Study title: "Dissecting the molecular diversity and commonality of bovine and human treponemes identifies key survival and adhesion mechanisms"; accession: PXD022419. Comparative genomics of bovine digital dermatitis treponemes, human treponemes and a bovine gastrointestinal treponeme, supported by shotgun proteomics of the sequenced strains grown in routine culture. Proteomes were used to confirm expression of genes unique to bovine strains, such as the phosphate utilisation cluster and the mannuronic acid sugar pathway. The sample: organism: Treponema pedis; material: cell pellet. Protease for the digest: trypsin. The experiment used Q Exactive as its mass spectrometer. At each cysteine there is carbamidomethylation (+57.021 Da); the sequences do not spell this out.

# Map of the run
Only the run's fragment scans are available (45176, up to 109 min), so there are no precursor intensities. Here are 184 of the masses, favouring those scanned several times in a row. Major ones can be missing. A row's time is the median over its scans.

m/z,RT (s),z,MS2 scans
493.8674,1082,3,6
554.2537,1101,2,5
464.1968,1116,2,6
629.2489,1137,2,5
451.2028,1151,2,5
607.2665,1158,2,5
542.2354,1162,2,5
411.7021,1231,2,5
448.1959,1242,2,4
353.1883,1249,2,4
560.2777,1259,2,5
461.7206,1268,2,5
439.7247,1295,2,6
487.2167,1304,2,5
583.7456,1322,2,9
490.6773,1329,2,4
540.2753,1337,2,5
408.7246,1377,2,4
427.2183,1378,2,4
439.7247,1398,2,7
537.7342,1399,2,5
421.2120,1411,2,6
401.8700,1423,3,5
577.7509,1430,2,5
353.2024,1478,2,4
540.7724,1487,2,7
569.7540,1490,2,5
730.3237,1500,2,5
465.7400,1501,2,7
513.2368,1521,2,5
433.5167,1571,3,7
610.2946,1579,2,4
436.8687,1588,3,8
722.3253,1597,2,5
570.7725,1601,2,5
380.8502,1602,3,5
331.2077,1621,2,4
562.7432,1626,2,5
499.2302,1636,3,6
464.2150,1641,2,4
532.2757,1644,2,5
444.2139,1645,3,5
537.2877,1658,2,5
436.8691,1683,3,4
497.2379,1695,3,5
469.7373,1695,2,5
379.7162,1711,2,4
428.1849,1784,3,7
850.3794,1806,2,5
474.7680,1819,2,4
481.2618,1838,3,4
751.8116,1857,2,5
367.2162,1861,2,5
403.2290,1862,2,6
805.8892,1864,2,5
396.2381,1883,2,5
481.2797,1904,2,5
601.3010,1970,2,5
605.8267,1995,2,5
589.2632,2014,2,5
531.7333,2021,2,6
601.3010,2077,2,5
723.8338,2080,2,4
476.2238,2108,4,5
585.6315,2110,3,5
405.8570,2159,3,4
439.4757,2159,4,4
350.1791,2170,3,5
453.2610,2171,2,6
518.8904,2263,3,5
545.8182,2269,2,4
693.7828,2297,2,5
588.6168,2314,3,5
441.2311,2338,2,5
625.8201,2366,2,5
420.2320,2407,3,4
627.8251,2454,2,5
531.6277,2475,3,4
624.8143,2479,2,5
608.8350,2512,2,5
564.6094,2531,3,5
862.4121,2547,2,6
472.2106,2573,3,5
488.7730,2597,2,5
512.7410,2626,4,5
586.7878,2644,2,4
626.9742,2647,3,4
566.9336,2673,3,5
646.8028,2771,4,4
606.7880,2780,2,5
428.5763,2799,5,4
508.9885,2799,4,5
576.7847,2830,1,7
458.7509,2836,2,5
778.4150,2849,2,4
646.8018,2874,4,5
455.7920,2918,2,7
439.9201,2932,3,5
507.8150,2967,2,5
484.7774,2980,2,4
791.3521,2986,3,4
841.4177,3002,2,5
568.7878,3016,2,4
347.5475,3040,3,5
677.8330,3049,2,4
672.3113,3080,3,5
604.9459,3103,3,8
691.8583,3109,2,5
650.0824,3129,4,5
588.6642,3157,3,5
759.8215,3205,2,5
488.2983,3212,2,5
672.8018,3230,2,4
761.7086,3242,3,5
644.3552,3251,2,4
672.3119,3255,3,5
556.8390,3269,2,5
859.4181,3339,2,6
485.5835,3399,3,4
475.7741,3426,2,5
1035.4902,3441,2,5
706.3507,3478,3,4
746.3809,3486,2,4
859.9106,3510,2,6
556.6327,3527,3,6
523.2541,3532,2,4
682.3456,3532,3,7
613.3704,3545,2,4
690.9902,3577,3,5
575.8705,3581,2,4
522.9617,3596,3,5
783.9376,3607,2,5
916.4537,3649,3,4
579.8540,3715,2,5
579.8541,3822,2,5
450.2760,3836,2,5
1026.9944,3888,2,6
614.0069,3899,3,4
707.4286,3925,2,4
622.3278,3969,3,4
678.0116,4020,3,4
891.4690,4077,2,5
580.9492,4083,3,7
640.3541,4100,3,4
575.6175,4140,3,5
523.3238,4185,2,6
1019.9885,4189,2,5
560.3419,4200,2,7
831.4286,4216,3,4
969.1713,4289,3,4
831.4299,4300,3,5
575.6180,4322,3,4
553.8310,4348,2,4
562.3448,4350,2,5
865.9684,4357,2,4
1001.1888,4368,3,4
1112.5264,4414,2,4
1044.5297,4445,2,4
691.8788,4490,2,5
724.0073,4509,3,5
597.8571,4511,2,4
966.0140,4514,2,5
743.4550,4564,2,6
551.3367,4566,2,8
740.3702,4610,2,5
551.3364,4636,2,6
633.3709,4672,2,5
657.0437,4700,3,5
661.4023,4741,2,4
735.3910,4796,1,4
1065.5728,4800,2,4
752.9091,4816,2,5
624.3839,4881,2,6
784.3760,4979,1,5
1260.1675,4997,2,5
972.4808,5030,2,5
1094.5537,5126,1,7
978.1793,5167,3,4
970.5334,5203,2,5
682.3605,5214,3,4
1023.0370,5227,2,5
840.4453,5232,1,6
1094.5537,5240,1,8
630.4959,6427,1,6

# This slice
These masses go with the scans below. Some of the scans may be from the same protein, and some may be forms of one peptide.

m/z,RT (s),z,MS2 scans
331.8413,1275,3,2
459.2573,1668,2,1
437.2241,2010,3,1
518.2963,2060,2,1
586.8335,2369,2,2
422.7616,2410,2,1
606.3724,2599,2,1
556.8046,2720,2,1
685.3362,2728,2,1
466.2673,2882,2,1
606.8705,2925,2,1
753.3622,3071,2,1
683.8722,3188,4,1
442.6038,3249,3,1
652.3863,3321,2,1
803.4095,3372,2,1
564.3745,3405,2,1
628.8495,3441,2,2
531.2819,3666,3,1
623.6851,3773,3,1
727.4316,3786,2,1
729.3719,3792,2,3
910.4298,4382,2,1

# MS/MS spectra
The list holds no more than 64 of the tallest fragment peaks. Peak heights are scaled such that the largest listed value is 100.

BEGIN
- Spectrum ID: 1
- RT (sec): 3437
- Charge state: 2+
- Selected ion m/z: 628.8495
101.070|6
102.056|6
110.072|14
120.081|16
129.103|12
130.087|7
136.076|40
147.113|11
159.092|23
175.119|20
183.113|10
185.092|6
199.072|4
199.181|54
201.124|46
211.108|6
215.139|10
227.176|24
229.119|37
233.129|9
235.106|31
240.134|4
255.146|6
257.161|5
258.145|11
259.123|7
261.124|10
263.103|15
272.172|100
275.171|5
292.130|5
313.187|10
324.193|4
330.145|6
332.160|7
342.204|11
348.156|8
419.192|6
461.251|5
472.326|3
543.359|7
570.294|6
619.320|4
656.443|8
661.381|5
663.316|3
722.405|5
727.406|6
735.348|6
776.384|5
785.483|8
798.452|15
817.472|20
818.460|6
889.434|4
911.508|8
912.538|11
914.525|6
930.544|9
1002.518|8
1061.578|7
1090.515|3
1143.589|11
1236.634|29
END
Ion assignments: 175.119 (y1 +R), 472.326 (y4 +ALL), 543.359 (y5 +A), 656.443 (y6 +L), 785.483 (y7 +E), 914.525 (y8 +E), 1143.589 (y10 +DN), 229.119 (b2 +ID), 211.108 (b2-H2O), 201.124 (a2), 102.056 (E immonium)
Ranked matches:
  IDNEELAALLR (firm)
Protein: Uncharacterized protein (TPE_2300, S6A912, Treponema pedis)
Another precursor seems to contribute: LLSPYAPHLGEELWQK, 3+, precursor 627.67. Ions: 147.113 (y1), 227.176 (b2), 275.171 (y2), 461.251 (y3), 889.434 (y7), 1002.518 (y8), 1236.634 (y10)

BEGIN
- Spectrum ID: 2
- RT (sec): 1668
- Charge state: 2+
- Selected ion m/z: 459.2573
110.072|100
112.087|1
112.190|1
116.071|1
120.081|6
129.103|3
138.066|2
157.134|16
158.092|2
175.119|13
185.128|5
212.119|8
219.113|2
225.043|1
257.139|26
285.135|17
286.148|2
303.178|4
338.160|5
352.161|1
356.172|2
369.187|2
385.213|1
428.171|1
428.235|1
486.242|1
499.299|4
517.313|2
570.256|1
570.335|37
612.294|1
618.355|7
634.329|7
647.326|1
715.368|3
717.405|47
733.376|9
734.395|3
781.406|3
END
Ion assignments: 175.119 (y1 +R), 517.313 (y5), 618.355 (y6 +T), 733.376 (y7 +D), 185.128 (b2 +AL), 158.092 (y1-NH3), 499.299 (y5-H2O), 715.368 (y7-H2O), 612.294 (b7-H2O), 157.134 (a2), 112.087 (R-NH3 immonium)
Ranked matches:
  ALDTGTALR (good)
Protein: 4-hydroxy-3-methylbut-2-en-1-yl diphosphate synthase (flavodoxin) (ispG, S5ZQ06, Treponema pedis)

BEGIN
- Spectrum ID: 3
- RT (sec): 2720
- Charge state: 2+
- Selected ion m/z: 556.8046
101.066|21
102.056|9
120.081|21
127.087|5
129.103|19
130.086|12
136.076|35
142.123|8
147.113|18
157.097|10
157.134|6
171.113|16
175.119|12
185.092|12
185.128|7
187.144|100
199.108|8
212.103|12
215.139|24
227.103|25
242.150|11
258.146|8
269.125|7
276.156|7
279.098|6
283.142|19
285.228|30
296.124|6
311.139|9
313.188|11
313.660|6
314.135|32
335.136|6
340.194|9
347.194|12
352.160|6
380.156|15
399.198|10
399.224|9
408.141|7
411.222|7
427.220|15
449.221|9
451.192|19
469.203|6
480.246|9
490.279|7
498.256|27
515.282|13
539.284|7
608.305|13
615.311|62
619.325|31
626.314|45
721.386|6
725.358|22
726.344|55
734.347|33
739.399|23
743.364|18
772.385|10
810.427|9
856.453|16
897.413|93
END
Ion assignments: 147.113 (y1 +K), 276.156 (y2 +E), 772.385 (y6), 171.113 (b2 +GI), 242.150 (b3 +A), 129.103 (y1-H2O), 130.086 (y1-NH3), 258.146 (y2-H2O), 102.056 (E immonium), 120.081 (F immonium), 136.076 (Y immonium)
Ranked matches:
  GIAVFYVSEK (good)
Protein: Uncharacterized protein (TPE_2300, S6A912, Treponema pedis)
Another precursor seems to contribute: SPEIAQLAIQGPNAEK, 3+, precursor 555.97. Ions: 185.092 (b2), 314.135 (b3), 347.194 (y3), 427.220 (b4), 498.256 (b5), 615.311 (y6), 626.314 (b6), 739.399 (b7), 743.364 (y7), 856.453 (y8)

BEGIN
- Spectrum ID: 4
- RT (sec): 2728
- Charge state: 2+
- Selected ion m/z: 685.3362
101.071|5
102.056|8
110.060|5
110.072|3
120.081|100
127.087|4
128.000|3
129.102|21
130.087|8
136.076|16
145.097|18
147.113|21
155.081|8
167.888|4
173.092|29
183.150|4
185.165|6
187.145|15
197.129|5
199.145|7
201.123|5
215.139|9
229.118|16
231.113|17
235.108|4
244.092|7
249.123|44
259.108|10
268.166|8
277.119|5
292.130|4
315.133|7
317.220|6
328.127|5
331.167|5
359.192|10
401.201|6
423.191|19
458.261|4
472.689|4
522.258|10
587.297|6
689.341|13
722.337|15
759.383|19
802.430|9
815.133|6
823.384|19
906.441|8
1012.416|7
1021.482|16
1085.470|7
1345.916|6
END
Ion assignments: 147.113 (y1 +K), 317.220 (y3 +AV), 689.341 (y6 +ENE), 802.430 (y7 +I), 277.119 (b2 +EF), 129.102 (y1-H2O), 130.087 (y1-NH3), 259.108 (b2-H2O), 102.056 (a1), 249.123 (a2), 292.130 (internal-FSG), 315.133 (internal-NEA), 120.081 (F immonium)
Ranked matches:
  EFSGFIENEAVK (good)
Protein: Uncharacterized protein (TPE_2300, S6A912, Treponema pedis)
Another precursor seems to contribute: ATLDFTAEVM[+15.9949]EK, 2+, precursor 685.83. Ions: 173.092 (b2), 401.201 (b4), 423.191 (y3), 522.258 (y4), 722.337 (y6), 823.384 (y7)

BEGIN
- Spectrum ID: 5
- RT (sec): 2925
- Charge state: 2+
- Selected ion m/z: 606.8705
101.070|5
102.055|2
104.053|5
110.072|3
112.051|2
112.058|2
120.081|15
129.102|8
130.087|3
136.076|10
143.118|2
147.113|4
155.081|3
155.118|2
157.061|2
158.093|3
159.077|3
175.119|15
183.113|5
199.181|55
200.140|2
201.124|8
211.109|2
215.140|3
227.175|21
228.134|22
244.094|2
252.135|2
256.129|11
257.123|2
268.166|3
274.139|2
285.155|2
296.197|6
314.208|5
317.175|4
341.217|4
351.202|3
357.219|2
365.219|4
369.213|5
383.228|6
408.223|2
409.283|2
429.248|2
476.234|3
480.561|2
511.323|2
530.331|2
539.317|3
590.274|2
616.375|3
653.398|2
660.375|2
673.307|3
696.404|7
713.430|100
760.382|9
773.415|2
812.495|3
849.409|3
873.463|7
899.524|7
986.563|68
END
Ion assignments: 175.119 (y1 +R), 616.375 (y6), 713.430 (y7 +P), 357.219 (y7(2+)), 812.495 (y8 +V), 899.524 (y9 +S), 986.563 (y10 +S), 227.175 (b2 +LI), 314.208 (b3 +S), 158.093 (y1-NH3), 429.248 (y4-NH3), 696.404 (y7-NH3), 296.197 (b3-H2O), 383.228 (b4-H2O), 199.181 (a2), 155.081 (internal-PG), 159.077 (internal-TG), 183.113 (internal-IS-H2O), 201.124 (internal-IS), 215.140 (internal-LT), 256.129 (internal-SSV-H2O), 268.166 (internal-PGL), 274.139 (internal-SSV), 369.213 (internal-PGLT), 539.317 (internal-PGLTGI)
Ranked matches:
  LISSVPGLTGIR (firm)
Protein: Uncharacterized protein (TPE_2300, S6A912, Treponema pedis)
Another precursor seems to contribute: LNLLGLNAEEK, 2+, precursor 607.34. Ions: 147.113 (y1), 228.134 (b2), 341.217 (b3), 476.234 (y4), 511.323 (b5), 590.274 (y5), 760.382 (y7), 873.463 (y8)

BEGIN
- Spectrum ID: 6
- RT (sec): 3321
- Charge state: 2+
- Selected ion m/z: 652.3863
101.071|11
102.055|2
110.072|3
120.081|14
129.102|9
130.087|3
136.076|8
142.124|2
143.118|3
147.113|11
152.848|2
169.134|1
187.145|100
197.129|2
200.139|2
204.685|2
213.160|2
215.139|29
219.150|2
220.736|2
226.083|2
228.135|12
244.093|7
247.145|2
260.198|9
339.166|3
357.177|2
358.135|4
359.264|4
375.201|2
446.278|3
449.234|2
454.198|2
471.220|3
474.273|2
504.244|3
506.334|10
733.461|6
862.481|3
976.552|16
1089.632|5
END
Ion assignments: 147.113 (y1 +K), 260.198 (y2 +I), 359.264 (y3 +V), 506.334 (y4 +F), 733.461 (y7 +GGI), 976.552 (y9 +NE), 1089.632 (y10 +I), 215.139 (b2 +TI), 129.102 (y1-H2O), 130.087 (y1-NH3), 197.129 (b2-H2O), 187.145 (a2), 200.139 (internal-IN-CO), 213.160 (internal-VI), 219.150 (internal-FV-CO), 226.083 (internal-NE-H2O), 228.135 (internal-IN), 244.093 (internal-NE), 247.145 (internal-FV), 339.166 (internal-INE-H2O), 357.177 (internal-INE), 358.135 (internal-NEGG), 375.201 (internal-GGIF), 102.055 (E immonium), 120.081 (F immonium)
Ranked matches:
  TIINEGGIFVIK (firm)
Protein: Uncharacterized protein (TPE_2300, S6A912, Treponema pedis)

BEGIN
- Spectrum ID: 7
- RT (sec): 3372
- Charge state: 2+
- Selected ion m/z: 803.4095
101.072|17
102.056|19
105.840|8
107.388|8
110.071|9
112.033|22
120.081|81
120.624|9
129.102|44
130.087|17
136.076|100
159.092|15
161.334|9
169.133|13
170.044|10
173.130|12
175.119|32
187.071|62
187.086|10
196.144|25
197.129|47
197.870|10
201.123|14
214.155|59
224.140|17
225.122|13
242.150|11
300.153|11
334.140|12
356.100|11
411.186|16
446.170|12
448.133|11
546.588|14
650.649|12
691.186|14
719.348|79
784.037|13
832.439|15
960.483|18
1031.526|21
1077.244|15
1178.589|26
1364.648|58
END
Ion assignments: 175.119 (y1 +R), 719.348 (y6), 832.439 (y7 +L), 960.483 (y8 +Q), 1031.526 (y9 +A), 1178.589 (y10 +F), 1364.648 (y12 +GE), 242.150 (b2 +QL), 224.140 (b2-H2O), 225.122 (b2-NH3), 411.186 (b4-NH3), 101.072 (a1), 214.155 (a2), 187.071 (internal-GE), 300.153 (internal-LGE), 334.140 (internal-GEF), 446.170 (internal-LGCD), 102.056 (E immonium), 120.081 (F immonium)
Ranked matches:
  QLGEFAQLGCDIVR (firm)
Protein: 4-hydroxy-3-methylbut-2-en-1-yl diphosphate synthase (flavodoxin) (ispG, S5ZQ06, Treponema pedis)

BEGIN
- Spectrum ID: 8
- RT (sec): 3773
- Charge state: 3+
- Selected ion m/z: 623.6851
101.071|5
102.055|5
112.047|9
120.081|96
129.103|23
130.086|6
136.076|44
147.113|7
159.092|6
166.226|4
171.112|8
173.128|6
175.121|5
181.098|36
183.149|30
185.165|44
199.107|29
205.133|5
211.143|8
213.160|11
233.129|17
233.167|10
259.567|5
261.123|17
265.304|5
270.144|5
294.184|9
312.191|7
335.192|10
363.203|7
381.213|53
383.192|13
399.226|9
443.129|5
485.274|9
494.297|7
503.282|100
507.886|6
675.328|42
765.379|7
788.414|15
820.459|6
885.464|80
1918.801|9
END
Ion assignments: 147.113 (y1 +K), 335.192 (y3 +TS), 503.282 (y5 +PA), 675.328 (y7 +GD), 788.414 (y8 +L), 885.464 (y9 +P), 213.160 (b2 +IV), 129.103 (y1-H2O), 130.086 (y1-NH3), 159.092 (y3-H2O(2+)), 485.274 (y5-H2O), 185.165 (a2), 171.112 (internal-LG), 181.098 (internal-PT-H2O), 183.149 (internal-IP-CO), 199.107 (internal-PT), 211.143 (internal-IP), 233.129 (internal-PY-CO), 261.123 (internal-PY), 270.144 (internal-PAT), 312.191 (internal-PTI), 383.192 (internal-PLGD), 399.226 (internal-PTIS), 136.076 (Y immonium)
Ranked matches:
  IVPTISIPYPLGDPATSK (good)
Protein: Betaine reductase complex component B subunitgamma (TPE_0061, S6A7R8, Treponema pedis)

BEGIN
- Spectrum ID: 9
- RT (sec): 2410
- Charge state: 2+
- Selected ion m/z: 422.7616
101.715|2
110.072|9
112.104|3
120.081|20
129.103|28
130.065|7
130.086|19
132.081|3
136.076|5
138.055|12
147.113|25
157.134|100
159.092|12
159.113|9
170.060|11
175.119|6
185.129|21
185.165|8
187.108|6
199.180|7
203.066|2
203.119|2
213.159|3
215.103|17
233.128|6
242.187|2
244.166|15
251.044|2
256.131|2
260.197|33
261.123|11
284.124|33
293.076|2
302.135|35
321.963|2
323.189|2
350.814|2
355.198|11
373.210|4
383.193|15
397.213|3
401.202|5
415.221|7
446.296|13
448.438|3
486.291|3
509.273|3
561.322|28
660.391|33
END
Ion assignments: 147.113 (y1 +K), 260.197 (y2 +L), 446.296 (y4 +SV), 561.322 (y5 +D), 660.391 (y6 +V), 185.129 (b2 +AL), 129.103 (y1-H2O), 130.086 (y1-NH3), 242.187 (y2-H2O), 157.134 (a2), 159.113 (internal-SV-CO), 185.165 (internal-LV-CO), 187.108 (internal-SV), 203.066 (internal-DS), 213.159 (internal-LV), 215.103 (internal-VD), 284.124 (internal-VDS-H2O), 302.135 (internal-VDS), 401.202 (internal-VDSV), 415.221 (internal-LVDS)
Ranked matches:
  ALVDSVLK (firm)
Protein: Uncharacterized protein (TPE_2300, S6A912, Treponema pedis)

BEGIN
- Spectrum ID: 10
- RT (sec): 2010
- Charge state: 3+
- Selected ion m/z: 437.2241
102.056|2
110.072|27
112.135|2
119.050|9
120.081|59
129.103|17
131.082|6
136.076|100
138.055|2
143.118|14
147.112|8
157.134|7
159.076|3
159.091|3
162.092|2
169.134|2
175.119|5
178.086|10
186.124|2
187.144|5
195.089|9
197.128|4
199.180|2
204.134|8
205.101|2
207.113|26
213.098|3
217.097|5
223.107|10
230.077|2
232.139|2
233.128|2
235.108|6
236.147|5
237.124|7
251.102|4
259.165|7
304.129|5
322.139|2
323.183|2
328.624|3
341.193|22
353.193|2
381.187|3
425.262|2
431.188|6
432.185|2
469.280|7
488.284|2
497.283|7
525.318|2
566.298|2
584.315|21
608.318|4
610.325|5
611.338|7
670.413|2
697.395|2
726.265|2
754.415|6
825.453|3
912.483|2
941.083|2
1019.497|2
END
Ion assignments: 147.112 (y1 +K), 204.134 (y2 +G), 341.193 (y3 +H), 497.283 (y5 +GV), 584.315 (y6 +S), 697.395 (y7 +I), 754.415 (y8 +G), 825.453 (y9 +A), 912.483 (y10 +S), 251.102 (b2 +YS), 129.103 (y1-H2O), 186.124 (y2-H2O), 323.183 (y3-H2O), 566.298 (y6-H2O), 223.107 (a2), 131.082 (internal-SA-CO), 159.076 (internal-SA), 195.089 (internal-HG), 207.113 (internal-SF-CO), 217.097 (internal-SF-H2O), 235.108 (internal-SF), 304.129 (internal-SFS-H2O), 322.139 (internal-SFS), 381.187 (internal-SGVH), 110.072 (H immonium), 120.081 (F immonium), 136.076 (Y immonium)
Ranked matches:
  YSFSAGISGVHGK (firm)
Protein: a variant or close relative of UDP-N-acetylmuramate--L-alanine ligase (murC, A0AA87TF50, Treponema medium)

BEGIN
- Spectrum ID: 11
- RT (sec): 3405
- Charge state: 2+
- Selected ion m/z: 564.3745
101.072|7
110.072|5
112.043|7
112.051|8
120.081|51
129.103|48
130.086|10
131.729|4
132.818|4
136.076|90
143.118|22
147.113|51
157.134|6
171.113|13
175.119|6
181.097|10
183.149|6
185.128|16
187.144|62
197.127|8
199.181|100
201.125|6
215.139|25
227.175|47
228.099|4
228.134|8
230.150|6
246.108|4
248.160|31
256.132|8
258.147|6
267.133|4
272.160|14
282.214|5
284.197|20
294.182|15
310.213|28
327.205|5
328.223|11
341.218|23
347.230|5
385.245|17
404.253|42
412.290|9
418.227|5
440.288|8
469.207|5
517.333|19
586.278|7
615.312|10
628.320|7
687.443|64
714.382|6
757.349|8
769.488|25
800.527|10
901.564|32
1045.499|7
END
Ion assignments: 147.113 (y1 +K), 248.160 (y2 +T), 347.230 (y3 +V), 404.253 (y4 +G), 517.333 (y5 +I), 687.443 (y7 +GI), 800.527 (y8 +I), 901.564 (y9 +T), 227.175 (b2 +LL), 328.223 (b3 +T), 129.103 (y1-H2O), 130.086 (y1-NH3), 230.150 (y2-H2O), 310.213 (b3-H2O), 199.181 (a2), 143.118 (internal-IG-CO), 171.113 (internal-IG), 187.144 (internal-LT-CO), 197.127 (internal-LT-H2O), 201.125 (internal-VT), 215.139 (internal-LT), 258.147 (internal-GVT), 272.160 (internal-TIG), 284.197 (internal-IGI), 341.218 (internal-GIIG), 385.245 (internal-LTIG)
Ranked matches:
  LLTIGIIGVTK (firm)
Protein: HEAT repeat domain-containing protein (TPE_2241, S5ZWF3, Treponema pedis)

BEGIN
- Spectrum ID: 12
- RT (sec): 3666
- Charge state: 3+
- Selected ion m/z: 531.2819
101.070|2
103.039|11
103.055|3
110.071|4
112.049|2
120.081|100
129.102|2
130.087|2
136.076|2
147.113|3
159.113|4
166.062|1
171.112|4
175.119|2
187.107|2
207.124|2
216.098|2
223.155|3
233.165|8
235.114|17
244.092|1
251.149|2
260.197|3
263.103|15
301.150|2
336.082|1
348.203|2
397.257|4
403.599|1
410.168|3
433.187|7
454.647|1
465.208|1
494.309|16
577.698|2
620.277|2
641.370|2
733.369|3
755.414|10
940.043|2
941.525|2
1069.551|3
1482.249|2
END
Ion assignments: 147.113 (y1 +K), 260.197 (y2 +I), 397.257 (y3 +H), 494.309 (y4 +P), 641.370 (y5 +F), 755.414 (y6 +N), 941.525 (y8 +SV), 263.103 (b2 +FD), 410.168 (b3 +F), 129.102 (y1-H2O), 130.087 (y1-NH3), 159.113 (internal-SV-CO), 171.112 (internal-LG), 187.107 (internal-SV), 216.098 (internal-GAS), 223.155 (internal-HI-CO), 251.149 (internal-HI), 301.150 (internal-SVN), 348.203 (internal-PHI), 110.071 (H immonium), 120.081 (F immonium)
Ranked matches:
  FDFLGASVNFPHIK (firm)
Protein: DUF5723 domain-containing protein (TPE_1097, S5ZZC8, Treponema pedis)

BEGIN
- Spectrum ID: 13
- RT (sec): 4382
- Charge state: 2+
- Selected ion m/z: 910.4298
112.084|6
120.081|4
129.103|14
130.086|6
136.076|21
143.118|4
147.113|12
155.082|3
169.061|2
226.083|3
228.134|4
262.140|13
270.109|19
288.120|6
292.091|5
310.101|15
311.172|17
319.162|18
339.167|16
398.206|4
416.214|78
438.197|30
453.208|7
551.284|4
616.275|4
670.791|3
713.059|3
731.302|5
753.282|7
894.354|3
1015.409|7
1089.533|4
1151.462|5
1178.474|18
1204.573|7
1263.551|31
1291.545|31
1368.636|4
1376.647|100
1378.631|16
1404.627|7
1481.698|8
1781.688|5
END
Ion assignments: no assignments
Ranked matches: no reliable match

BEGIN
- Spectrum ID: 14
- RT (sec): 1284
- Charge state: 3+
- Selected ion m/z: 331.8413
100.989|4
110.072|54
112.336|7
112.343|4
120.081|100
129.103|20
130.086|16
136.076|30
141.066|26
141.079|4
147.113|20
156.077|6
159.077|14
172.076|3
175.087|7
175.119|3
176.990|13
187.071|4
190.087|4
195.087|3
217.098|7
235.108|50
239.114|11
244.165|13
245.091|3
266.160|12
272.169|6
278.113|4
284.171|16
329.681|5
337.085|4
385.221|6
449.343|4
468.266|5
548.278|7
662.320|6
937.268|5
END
Ion assignments: no assignments
Ranked matches: not identified

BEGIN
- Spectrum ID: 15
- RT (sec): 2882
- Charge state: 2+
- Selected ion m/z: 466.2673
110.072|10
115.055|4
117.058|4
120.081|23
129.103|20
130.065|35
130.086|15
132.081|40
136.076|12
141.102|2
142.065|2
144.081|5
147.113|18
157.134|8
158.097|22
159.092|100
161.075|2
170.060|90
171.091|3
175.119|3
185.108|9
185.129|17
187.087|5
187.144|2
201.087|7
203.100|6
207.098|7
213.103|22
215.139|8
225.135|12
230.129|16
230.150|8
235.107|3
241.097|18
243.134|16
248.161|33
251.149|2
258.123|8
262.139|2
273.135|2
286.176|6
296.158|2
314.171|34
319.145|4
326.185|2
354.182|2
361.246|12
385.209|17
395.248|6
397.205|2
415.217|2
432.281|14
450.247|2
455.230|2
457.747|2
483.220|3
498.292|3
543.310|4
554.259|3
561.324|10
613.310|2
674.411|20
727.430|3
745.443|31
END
Ion assignments: 147.113 (y1 +K), 248.161 (y2 +T), 361.246 (y3 +L), 432.281 (y4 +A), 561.324 (y5 +E), 674.411 (y6 +L), 745.443 (y7 +A), 258.123 (b2 +WA), 129.103 (y1-H2O), 130.086 (y1-NH3), 230.150 (y2-H2O), 543.310 (y5-H2O), 727.430 (y7-H2O), 230.129 (a2), 457.747 (precursor-NH3(2+)), 286.176 (internal-ALT), 296.158 (internal-ALE-H2O), 314.171 (internal-ALE), 385.209 (internal-ALEA), 415.217 (internal-EALT), 159.092 (W immonium)
Ranked matches:
  WALEALTK (firm)
Protein: Betaine reductase complex component B subunitgamma (TPE_0061, S6A7R8, Treponema pedis)

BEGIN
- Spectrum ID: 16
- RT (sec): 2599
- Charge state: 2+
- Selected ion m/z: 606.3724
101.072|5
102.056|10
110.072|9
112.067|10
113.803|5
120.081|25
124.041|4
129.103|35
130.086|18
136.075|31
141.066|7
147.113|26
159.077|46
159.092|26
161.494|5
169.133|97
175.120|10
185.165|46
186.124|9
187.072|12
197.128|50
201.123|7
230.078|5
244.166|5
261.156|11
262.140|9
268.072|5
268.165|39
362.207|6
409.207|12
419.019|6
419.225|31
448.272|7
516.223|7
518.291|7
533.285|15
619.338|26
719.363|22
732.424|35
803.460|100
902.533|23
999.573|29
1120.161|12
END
Ion assignments: 147.113 (y1 +K), 261.156 (y2 +N), 362.207 (y3 +T), 419.225 (y4 +G), 518.291 (y5 +V), 619.338 (y6 +T), 732.424 (y7 +L), 803.460 (y8 +A), 902.533 (y9 +V), 999.573 (y10 +P), 129.103 (y1-H2O), 130.086 (y1-NH3), 185.165 (a2), 268.165 (internal-PVA)
Ranked matches:
  LVPVALTVGTNK (firm)
Protein: Betaine reductase complex component B subunitgamma (TPE_0061, S6A7R8, Treponema pedis)

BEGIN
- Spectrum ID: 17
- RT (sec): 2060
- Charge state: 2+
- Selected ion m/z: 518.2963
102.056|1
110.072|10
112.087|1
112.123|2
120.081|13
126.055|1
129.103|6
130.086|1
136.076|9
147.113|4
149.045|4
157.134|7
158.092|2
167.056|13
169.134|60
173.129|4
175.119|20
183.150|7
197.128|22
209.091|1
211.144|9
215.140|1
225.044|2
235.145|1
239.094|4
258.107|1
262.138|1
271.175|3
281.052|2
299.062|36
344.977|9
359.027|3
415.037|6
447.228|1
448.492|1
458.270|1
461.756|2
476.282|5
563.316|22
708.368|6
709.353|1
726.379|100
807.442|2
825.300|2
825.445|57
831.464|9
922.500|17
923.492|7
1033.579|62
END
Ion assignments: 175.119 (y1 +R), 476.282 (y4 +STI), 563.316 (y5 +S), 726.379 (y6 +Y), 825.445 (y7 +V), 922.500 (y8 +P), 461.756 (y8(2+)), 211.144 (b2 +IP), 158.092 (y1-NH3), 271.175 (y2-NH3), 458.270 (y4-H2O), 708.368 (y6-H2O), 709.353 (y6-NH3), 807.442 (y7-H2O), 183.150 (a2), 169.134 (internal-PV-CO), 197.128 (internal-PV), 215.140 (internal-TI), 112.087 (R-NH3 immonium), 136.076 (Y immonium)
Ranked matches:
  IPVYSSTIR (firm)
Protein: DegT/DnrJ/EryC1/StrS aminotransferase (HMPREF9195_01883, A0AA87NLL1, Treponema medium)

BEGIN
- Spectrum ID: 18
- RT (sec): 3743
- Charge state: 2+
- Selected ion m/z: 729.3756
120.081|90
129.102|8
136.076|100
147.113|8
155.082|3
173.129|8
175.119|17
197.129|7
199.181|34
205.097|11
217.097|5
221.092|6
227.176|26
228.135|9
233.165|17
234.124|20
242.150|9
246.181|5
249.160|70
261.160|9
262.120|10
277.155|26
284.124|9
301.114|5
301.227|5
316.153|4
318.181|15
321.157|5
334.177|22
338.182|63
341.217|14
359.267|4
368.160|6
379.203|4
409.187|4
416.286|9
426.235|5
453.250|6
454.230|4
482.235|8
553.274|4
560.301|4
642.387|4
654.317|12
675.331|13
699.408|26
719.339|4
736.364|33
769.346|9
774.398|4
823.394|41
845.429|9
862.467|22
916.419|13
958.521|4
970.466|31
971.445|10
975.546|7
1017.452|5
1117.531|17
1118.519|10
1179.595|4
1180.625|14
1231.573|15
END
Ion assignments: 175.119 (y1 +R), 338.182 (y2 +Y), 736.364 (y6), 823.394 (y7 +S), 970.466 (y8 +F), 1117.531 (y9 +F), 1231.573 (y10 +N), 227.176 (b2 +LL), 341.217 (b3 +N), 321.157 (y2-NH3), 719.339 (y6-NH3), 199.181 (a2), 197.129 (internal-PV), 228.135 (internal-LN), 234.124 (internal-NF-CO), 262.120 (internal-NF), 409.187 (internal-NFF), 120.081 (F immonium), 136.076 (Y immonium)
Ranked matches:
  LLNFFSPVSDYR (firm)
Protein: DUF5723 domain-containing protein (TPE_1097, S5ZZC8, Treponema pedis)
Another precursor seems to contribute: LYGFLYGPEGLVK, 2+, precursor 728.40. Ions: 147.113 (y1), 246.181 (y2), 277.155 (b2), 334.177 (b3), 359.267 (y3), 416.286 (y4), 642.387 (y6), 699.408 (y7), 862.467 (y8), 975.546 (y9)

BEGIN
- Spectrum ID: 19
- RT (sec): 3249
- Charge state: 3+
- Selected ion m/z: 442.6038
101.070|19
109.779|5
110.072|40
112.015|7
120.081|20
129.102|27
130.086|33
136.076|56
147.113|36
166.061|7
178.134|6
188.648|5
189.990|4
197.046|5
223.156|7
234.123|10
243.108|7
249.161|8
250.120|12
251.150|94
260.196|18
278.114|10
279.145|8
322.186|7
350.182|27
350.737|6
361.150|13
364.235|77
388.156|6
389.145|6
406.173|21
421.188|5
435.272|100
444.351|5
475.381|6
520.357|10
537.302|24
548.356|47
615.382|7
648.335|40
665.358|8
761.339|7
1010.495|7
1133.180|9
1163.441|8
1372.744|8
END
Ion assignments: 147.113 (y1 +K), 260.196 (y2 +I), 537.302 (y4 +NY), 665.358 (y5 +Q), 251.150 (b2 +LH), 364.235 (b3 +L), 435.272 (b4 +A), 548.356 (b5 +I), 129.102 (y1-H2O), 130.086 (y1-NH3), 648.335 (y5-NH3), 223.156 (a2), 520.357 (a5), 243.108 (internal-QN), 250.120 (internal-NY-CO), 278.114 (internal-NY), 322.186 (internal-HLA), 406.173 (internal-QNY), 101.070 (Q immonium), 110.072 (H immonium), 136.076 (Y immonium)
Ranked matches:
  LHLAILQNYIK (firm)
Protein: Uncharacterized protein (TPE_2300, S6A912, Treponema pedis)

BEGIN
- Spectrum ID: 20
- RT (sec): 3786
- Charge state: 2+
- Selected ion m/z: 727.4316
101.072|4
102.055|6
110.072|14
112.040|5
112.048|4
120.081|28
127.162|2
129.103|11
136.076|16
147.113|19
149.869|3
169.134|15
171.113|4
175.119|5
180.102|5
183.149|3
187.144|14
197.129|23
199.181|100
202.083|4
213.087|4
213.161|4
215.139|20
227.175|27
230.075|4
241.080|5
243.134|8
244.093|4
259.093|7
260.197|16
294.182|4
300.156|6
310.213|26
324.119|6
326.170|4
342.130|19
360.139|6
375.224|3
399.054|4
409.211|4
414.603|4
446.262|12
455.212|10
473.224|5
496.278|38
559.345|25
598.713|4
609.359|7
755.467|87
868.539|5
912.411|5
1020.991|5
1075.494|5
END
Ion assignments: 147.113 (y1 +K), 260.197 (y2 +L), 375.224 (y3 +D), 446.262 (y4 +A), 559.345 (y5 +L), 755.467 (y7 +PV), 227.175 (b2 +LI), 129.103 (y1-H2O), 199.181 (a2), 169.134 (internal-PV-CO), 187.144 (internal-TL-CO), 197.129 (internal-PV), 213.161 (internal-VL), 215.139 (internal-TL), 241.080 (internal-EE-H2O), 243.134 (internal-IE), 259.093 (internal-EE), 300.156 (internal-LAD), 310.213 (internal-LPV), 342.130 (internal-EET-H2O), 360.139 (internal-EET), 473.224 (internal-IEET), 496.278 (internal-PVLAD), 609.359 (internal-PVLADL), 102.055 (E immonium)
Ranked matches:
  LIEETLPVLADLK (firm)
Protein: HEAT repeat domain-containing protein (TPE_2241, S5ZWF3, Treponema pedis)

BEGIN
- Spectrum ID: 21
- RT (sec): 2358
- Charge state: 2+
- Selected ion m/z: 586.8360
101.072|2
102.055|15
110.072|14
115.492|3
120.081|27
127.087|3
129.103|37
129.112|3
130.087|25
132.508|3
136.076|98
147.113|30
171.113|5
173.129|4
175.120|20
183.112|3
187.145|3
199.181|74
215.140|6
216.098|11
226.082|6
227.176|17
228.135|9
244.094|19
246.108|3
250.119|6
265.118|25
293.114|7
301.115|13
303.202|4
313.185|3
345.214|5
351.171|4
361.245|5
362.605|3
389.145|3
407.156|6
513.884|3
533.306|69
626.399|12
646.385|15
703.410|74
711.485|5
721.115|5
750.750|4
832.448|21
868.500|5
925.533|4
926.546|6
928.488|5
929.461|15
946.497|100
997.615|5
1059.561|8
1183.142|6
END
Ion assignments: 175.120 (y1 +R), 533.306 (y5), 646.385 (y6 +I), 703.410 (y7 +G), 832.448 (y8 +E), 946.497 (y9 +N), 227.176 (b2 +LL), 928.488 (y9-H2O), 929.461 (y9-NH3), 199.181 (a2), 171.113 (internal-GI), 187.145 (internal-TI-CO), 215.140 (internal-TI), 216.098 (internal-NE-CO), 226.082 (internal-NE-H2O), 228.135 (internal-LN), 244.094 (internal-NE), 246.108 (internal-GST), 301.115 (internal-NEG), 102.055 (E immonium)
Ranked matches:
  LLNEGIGSTIR (firm)
Protein: 4-hydroxy-3-methylbut-2-en-1-yl diphosphate synthase (flavodoxin) (ispG, S5ZQ06, Treponema pedis)

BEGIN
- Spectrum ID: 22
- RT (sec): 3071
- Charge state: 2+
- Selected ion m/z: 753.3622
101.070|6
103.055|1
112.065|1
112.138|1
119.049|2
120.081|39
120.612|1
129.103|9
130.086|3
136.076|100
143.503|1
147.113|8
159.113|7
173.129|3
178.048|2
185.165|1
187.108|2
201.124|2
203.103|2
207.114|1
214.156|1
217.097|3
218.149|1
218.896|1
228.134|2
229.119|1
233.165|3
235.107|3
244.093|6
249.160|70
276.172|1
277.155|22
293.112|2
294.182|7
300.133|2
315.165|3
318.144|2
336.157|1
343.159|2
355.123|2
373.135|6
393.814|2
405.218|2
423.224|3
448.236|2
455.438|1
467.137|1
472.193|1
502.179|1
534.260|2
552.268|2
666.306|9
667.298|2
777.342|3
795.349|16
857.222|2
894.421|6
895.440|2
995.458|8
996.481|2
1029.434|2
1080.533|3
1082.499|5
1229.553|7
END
Ion assignments: 147.113 (y1 +K), 294.182 (y2 +F), 423.224 (y3 +E), 552.268 (y4 +E), 666.306 (y5 +N), 795.349 (y6 +E), 894.421 (y7 +V), 995.458 (y8 +T), 1082.499 (y9 +S), 1229.553 (y10 +F), 277.155 (b2 +YL), 129.103 (y1-H2O), 130.086 (y1-NH3), 276.172 (y2-H2O), 405.218 (y3-H2O), 534.260 (y4-H2O), 777.342 (y6-H2O), 249.160 (a2), 173.129 (internal-TV-CO), 201.124 (internal-TV), 207.114 (internal-FS-CO), 217.097 (internal-FS-H2O), 229.119 (internal-VE), 235.107 (internal-FS), 244.093 (internal-EN), 318.144 (internal-FST-H2O), 336.157 (internal-FST), 343.159 (internal-VEN), 355.123 (internal-ENE-H2O), 373.135 (internal-ENE), 502.179 (internal-ENEE), 120.081 (F immonium), 136.076 (Y immonium)
Ranked matches:
  YLFSTVENEEFK (firm)
Protein: HEAT repeat domain-containing protein (TPE_2241, S5ZWF3, Treponema pedis)

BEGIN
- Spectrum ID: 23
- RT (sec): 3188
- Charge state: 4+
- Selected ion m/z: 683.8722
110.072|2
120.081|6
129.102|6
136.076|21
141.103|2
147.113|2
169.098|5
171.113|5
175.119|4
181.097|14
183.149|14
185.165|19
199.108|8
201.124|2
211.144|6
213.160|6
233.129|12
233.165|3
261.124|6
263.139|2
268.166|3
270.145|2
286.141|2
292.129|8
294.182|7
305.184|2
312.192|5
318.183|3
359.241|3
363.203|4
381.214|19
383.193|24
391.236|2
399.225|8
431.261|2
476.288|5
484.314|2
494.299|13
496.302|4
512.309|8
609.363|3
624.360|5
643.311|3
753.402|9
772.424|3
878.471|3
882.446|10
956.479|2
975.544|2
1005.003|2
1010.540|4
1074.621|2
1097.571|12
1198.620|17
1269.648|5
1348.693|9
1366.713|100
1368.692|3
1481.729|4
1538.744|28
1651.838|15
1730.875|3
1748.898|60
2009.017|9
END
Relative to scan 8, the neutral mass is about 863.43 Da heavier. Recurring here: that scan's b2. Shifted by that mass: scan 8's y1 to 1010.540 (y8 here), y3 to 1198.620 (y10 here), y5 to 1366.713 (y12 here), y8 to 1651.838 (y15 here), y9 to 1748.898 (y16 here).
Ion assignments: 175.119 (y1 +R), 359.241 (y3 +AL), 496.302 (y4 +H), 624.360 (y5 +Q), 753.402 (y6 +E), 882.446 (y7 +E), 1010.540 (y8 +K), 1097.571 (y9 +S), 1198.620 (y10 +T), 1269.648 (y11 +A), 1366.713 (y12 +P), 1481.729 (y13 +D), 1651.838 (y15 +LG), 1748.898 (y16 +P), 956.479 (y17(2+) +Y), 2009.017 (y18 +P), 1005.003 (y18(2+)), 213.160 (b2 +IV), 1348.693 (y12-H2O), 1730.875 (y16-H2O), 185.165 (a2), 141.103 (internal-PA-CO), 169.098 (internal-PA), 171.113 (internal-LG), 181.097 (internal-PT-H2O), 183.149 (internal-IP-CO), 199.108 (internal-PT), 201.124 (internal-IS), 211.144 (internal-IP), 233.129 (internal-PY-CO), 261.124 (internal-PY), 268.166 (internal-PLG), 270.145 (internal-PAT), 286.141 (internal-LGD), 294.182 (internal-PTI-H2O), 312.192 (internal-PTI), 383.193 (internal-PLGD), 399.225 (internal-PTIS), 512.309 (internal-PTISI), 609.363 (internal-PTISIP), 643.311 (internal-PYPLGD), 110.072 (H immonium), 136.076 (Y immonium)
Ranked matches:
  IVPTISIPYPLGDPATSKEEQHALR (firm)
Protein: Betaine reductase complex component B subunitgamma (TPE_0061, S6A7R8, Treponema pedis)

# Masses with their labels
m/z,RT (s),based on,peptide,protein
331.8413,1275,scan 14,not assigned,-
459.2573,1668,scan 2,ALDTGTALR,ispG
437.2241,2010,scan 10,YSFSAGISGVHGK,a variant or close relative of murC
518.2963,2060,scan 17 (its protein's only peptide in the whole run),IPVYSSTIR,DegT/DnrJ/EryC1/StrS aminotransferase (A0AA87NLL1) (rests on one peptide)
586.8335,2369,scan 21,LLNEGIGSTIR,ispG
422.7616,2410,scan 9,ALVDSVLK,Uncharacterized protein (S6A912)
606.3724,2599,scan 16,LVPVALTVGTNK,Betaine reductase complex component B subunitgamma (S6A7R8)
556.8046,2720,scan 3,GIAVFYVSEK,Uncharacterized protein (S6A912)
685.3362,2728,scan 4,EFSGFIENEAVK,Uncharacterized protein (S6A912)
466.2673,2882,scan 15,WALEALTK,Betaine reductase complex component B subunitgamma (S6A7R8)
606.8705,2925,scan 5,LISSVPGLTGIR,Uncharacterized protein (S6A912)
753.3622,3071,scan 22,YLFSTVENEEFK,HEAT repeat domain-containing protein (S5ZWF3)
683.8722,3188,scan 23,IVPTISIPYPLGDPATSKEEQHALR,Betaine reductase complex component B subunitgamma (S6A7R8)
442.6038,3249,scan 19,LHLAILQNYIK,Uncharacterized protein (S6A912)
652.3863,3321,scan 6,TIINEGGIFVIK,Uncharacterized protein (S6A912)
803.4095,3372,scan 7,QLGEFAQLGCDIVR,ispG
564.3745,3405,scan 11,LLTIGIIGVTK,HEAT repeat domain-containing protein (S5ZWF3)
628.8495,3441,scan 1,IDNEELAALLR,Uncharacterized protein (S6A912)
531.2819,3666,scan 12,FDFLGASVNFPHIK,DUF5723 domain-containing protein (S5ZZC8)
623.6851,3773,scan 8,IVPTISIPYPLGDPATSK,Betaine reductase complex component B subunitgamma (S6A7R8)
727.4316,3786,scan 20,LIEETLPVLADLK,HEAT repeat domain-containing protein (S5ZWF3)
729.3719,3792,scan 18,LLNFFSPVSDYR,DUF5723 domain-containing protein (S5ZZC8)
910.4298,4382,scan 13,not assigned,-

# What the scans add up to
- Scans 1, 3, 4, 5, 6, 9 and 19: 7 peptides of Uncharacterized protein (TPE_2300, S6A912, Treponema pedis). These scans cover residues 67-78, 100-111, 188-197, 330-340, 419-429, 790-801 and 815-822 of its 822 residues.
- Scans 2, 7 and 21: 3 peptides of 4-hydroxy-3-methylbut-2-en-1-yl diphosphate synthase (flavodoxin) (ispG, S5ZQ06, Treponema pedis). These scans cover residues 50-63, 128-136 and 258-268 of its 395 residues.
- Scans 8, 15, 16 and 23: 4 peptides of Betaine reductase complex component B subunitgamma (TPE_0061, S6A7R8, Treponema pedis). These scans cover residues 4-40 and 46-53 of its 65 residues.
- Scans 11, 20 and 22: 3 peptides of HEAT repeat domain-containing protein (TPE_2241, S5ZWF3, Treponema pedis). These scans cover residues 89-99, 114-125 and 273-285 of its 399 residues.
- Scans 12 and 18: 2 peptides of DUF5723 domain-containing protein (TPE_1097, S5ZZC8, Treponema pedis). These scans cover residues 77-88 and 93-106 of its 384 residues.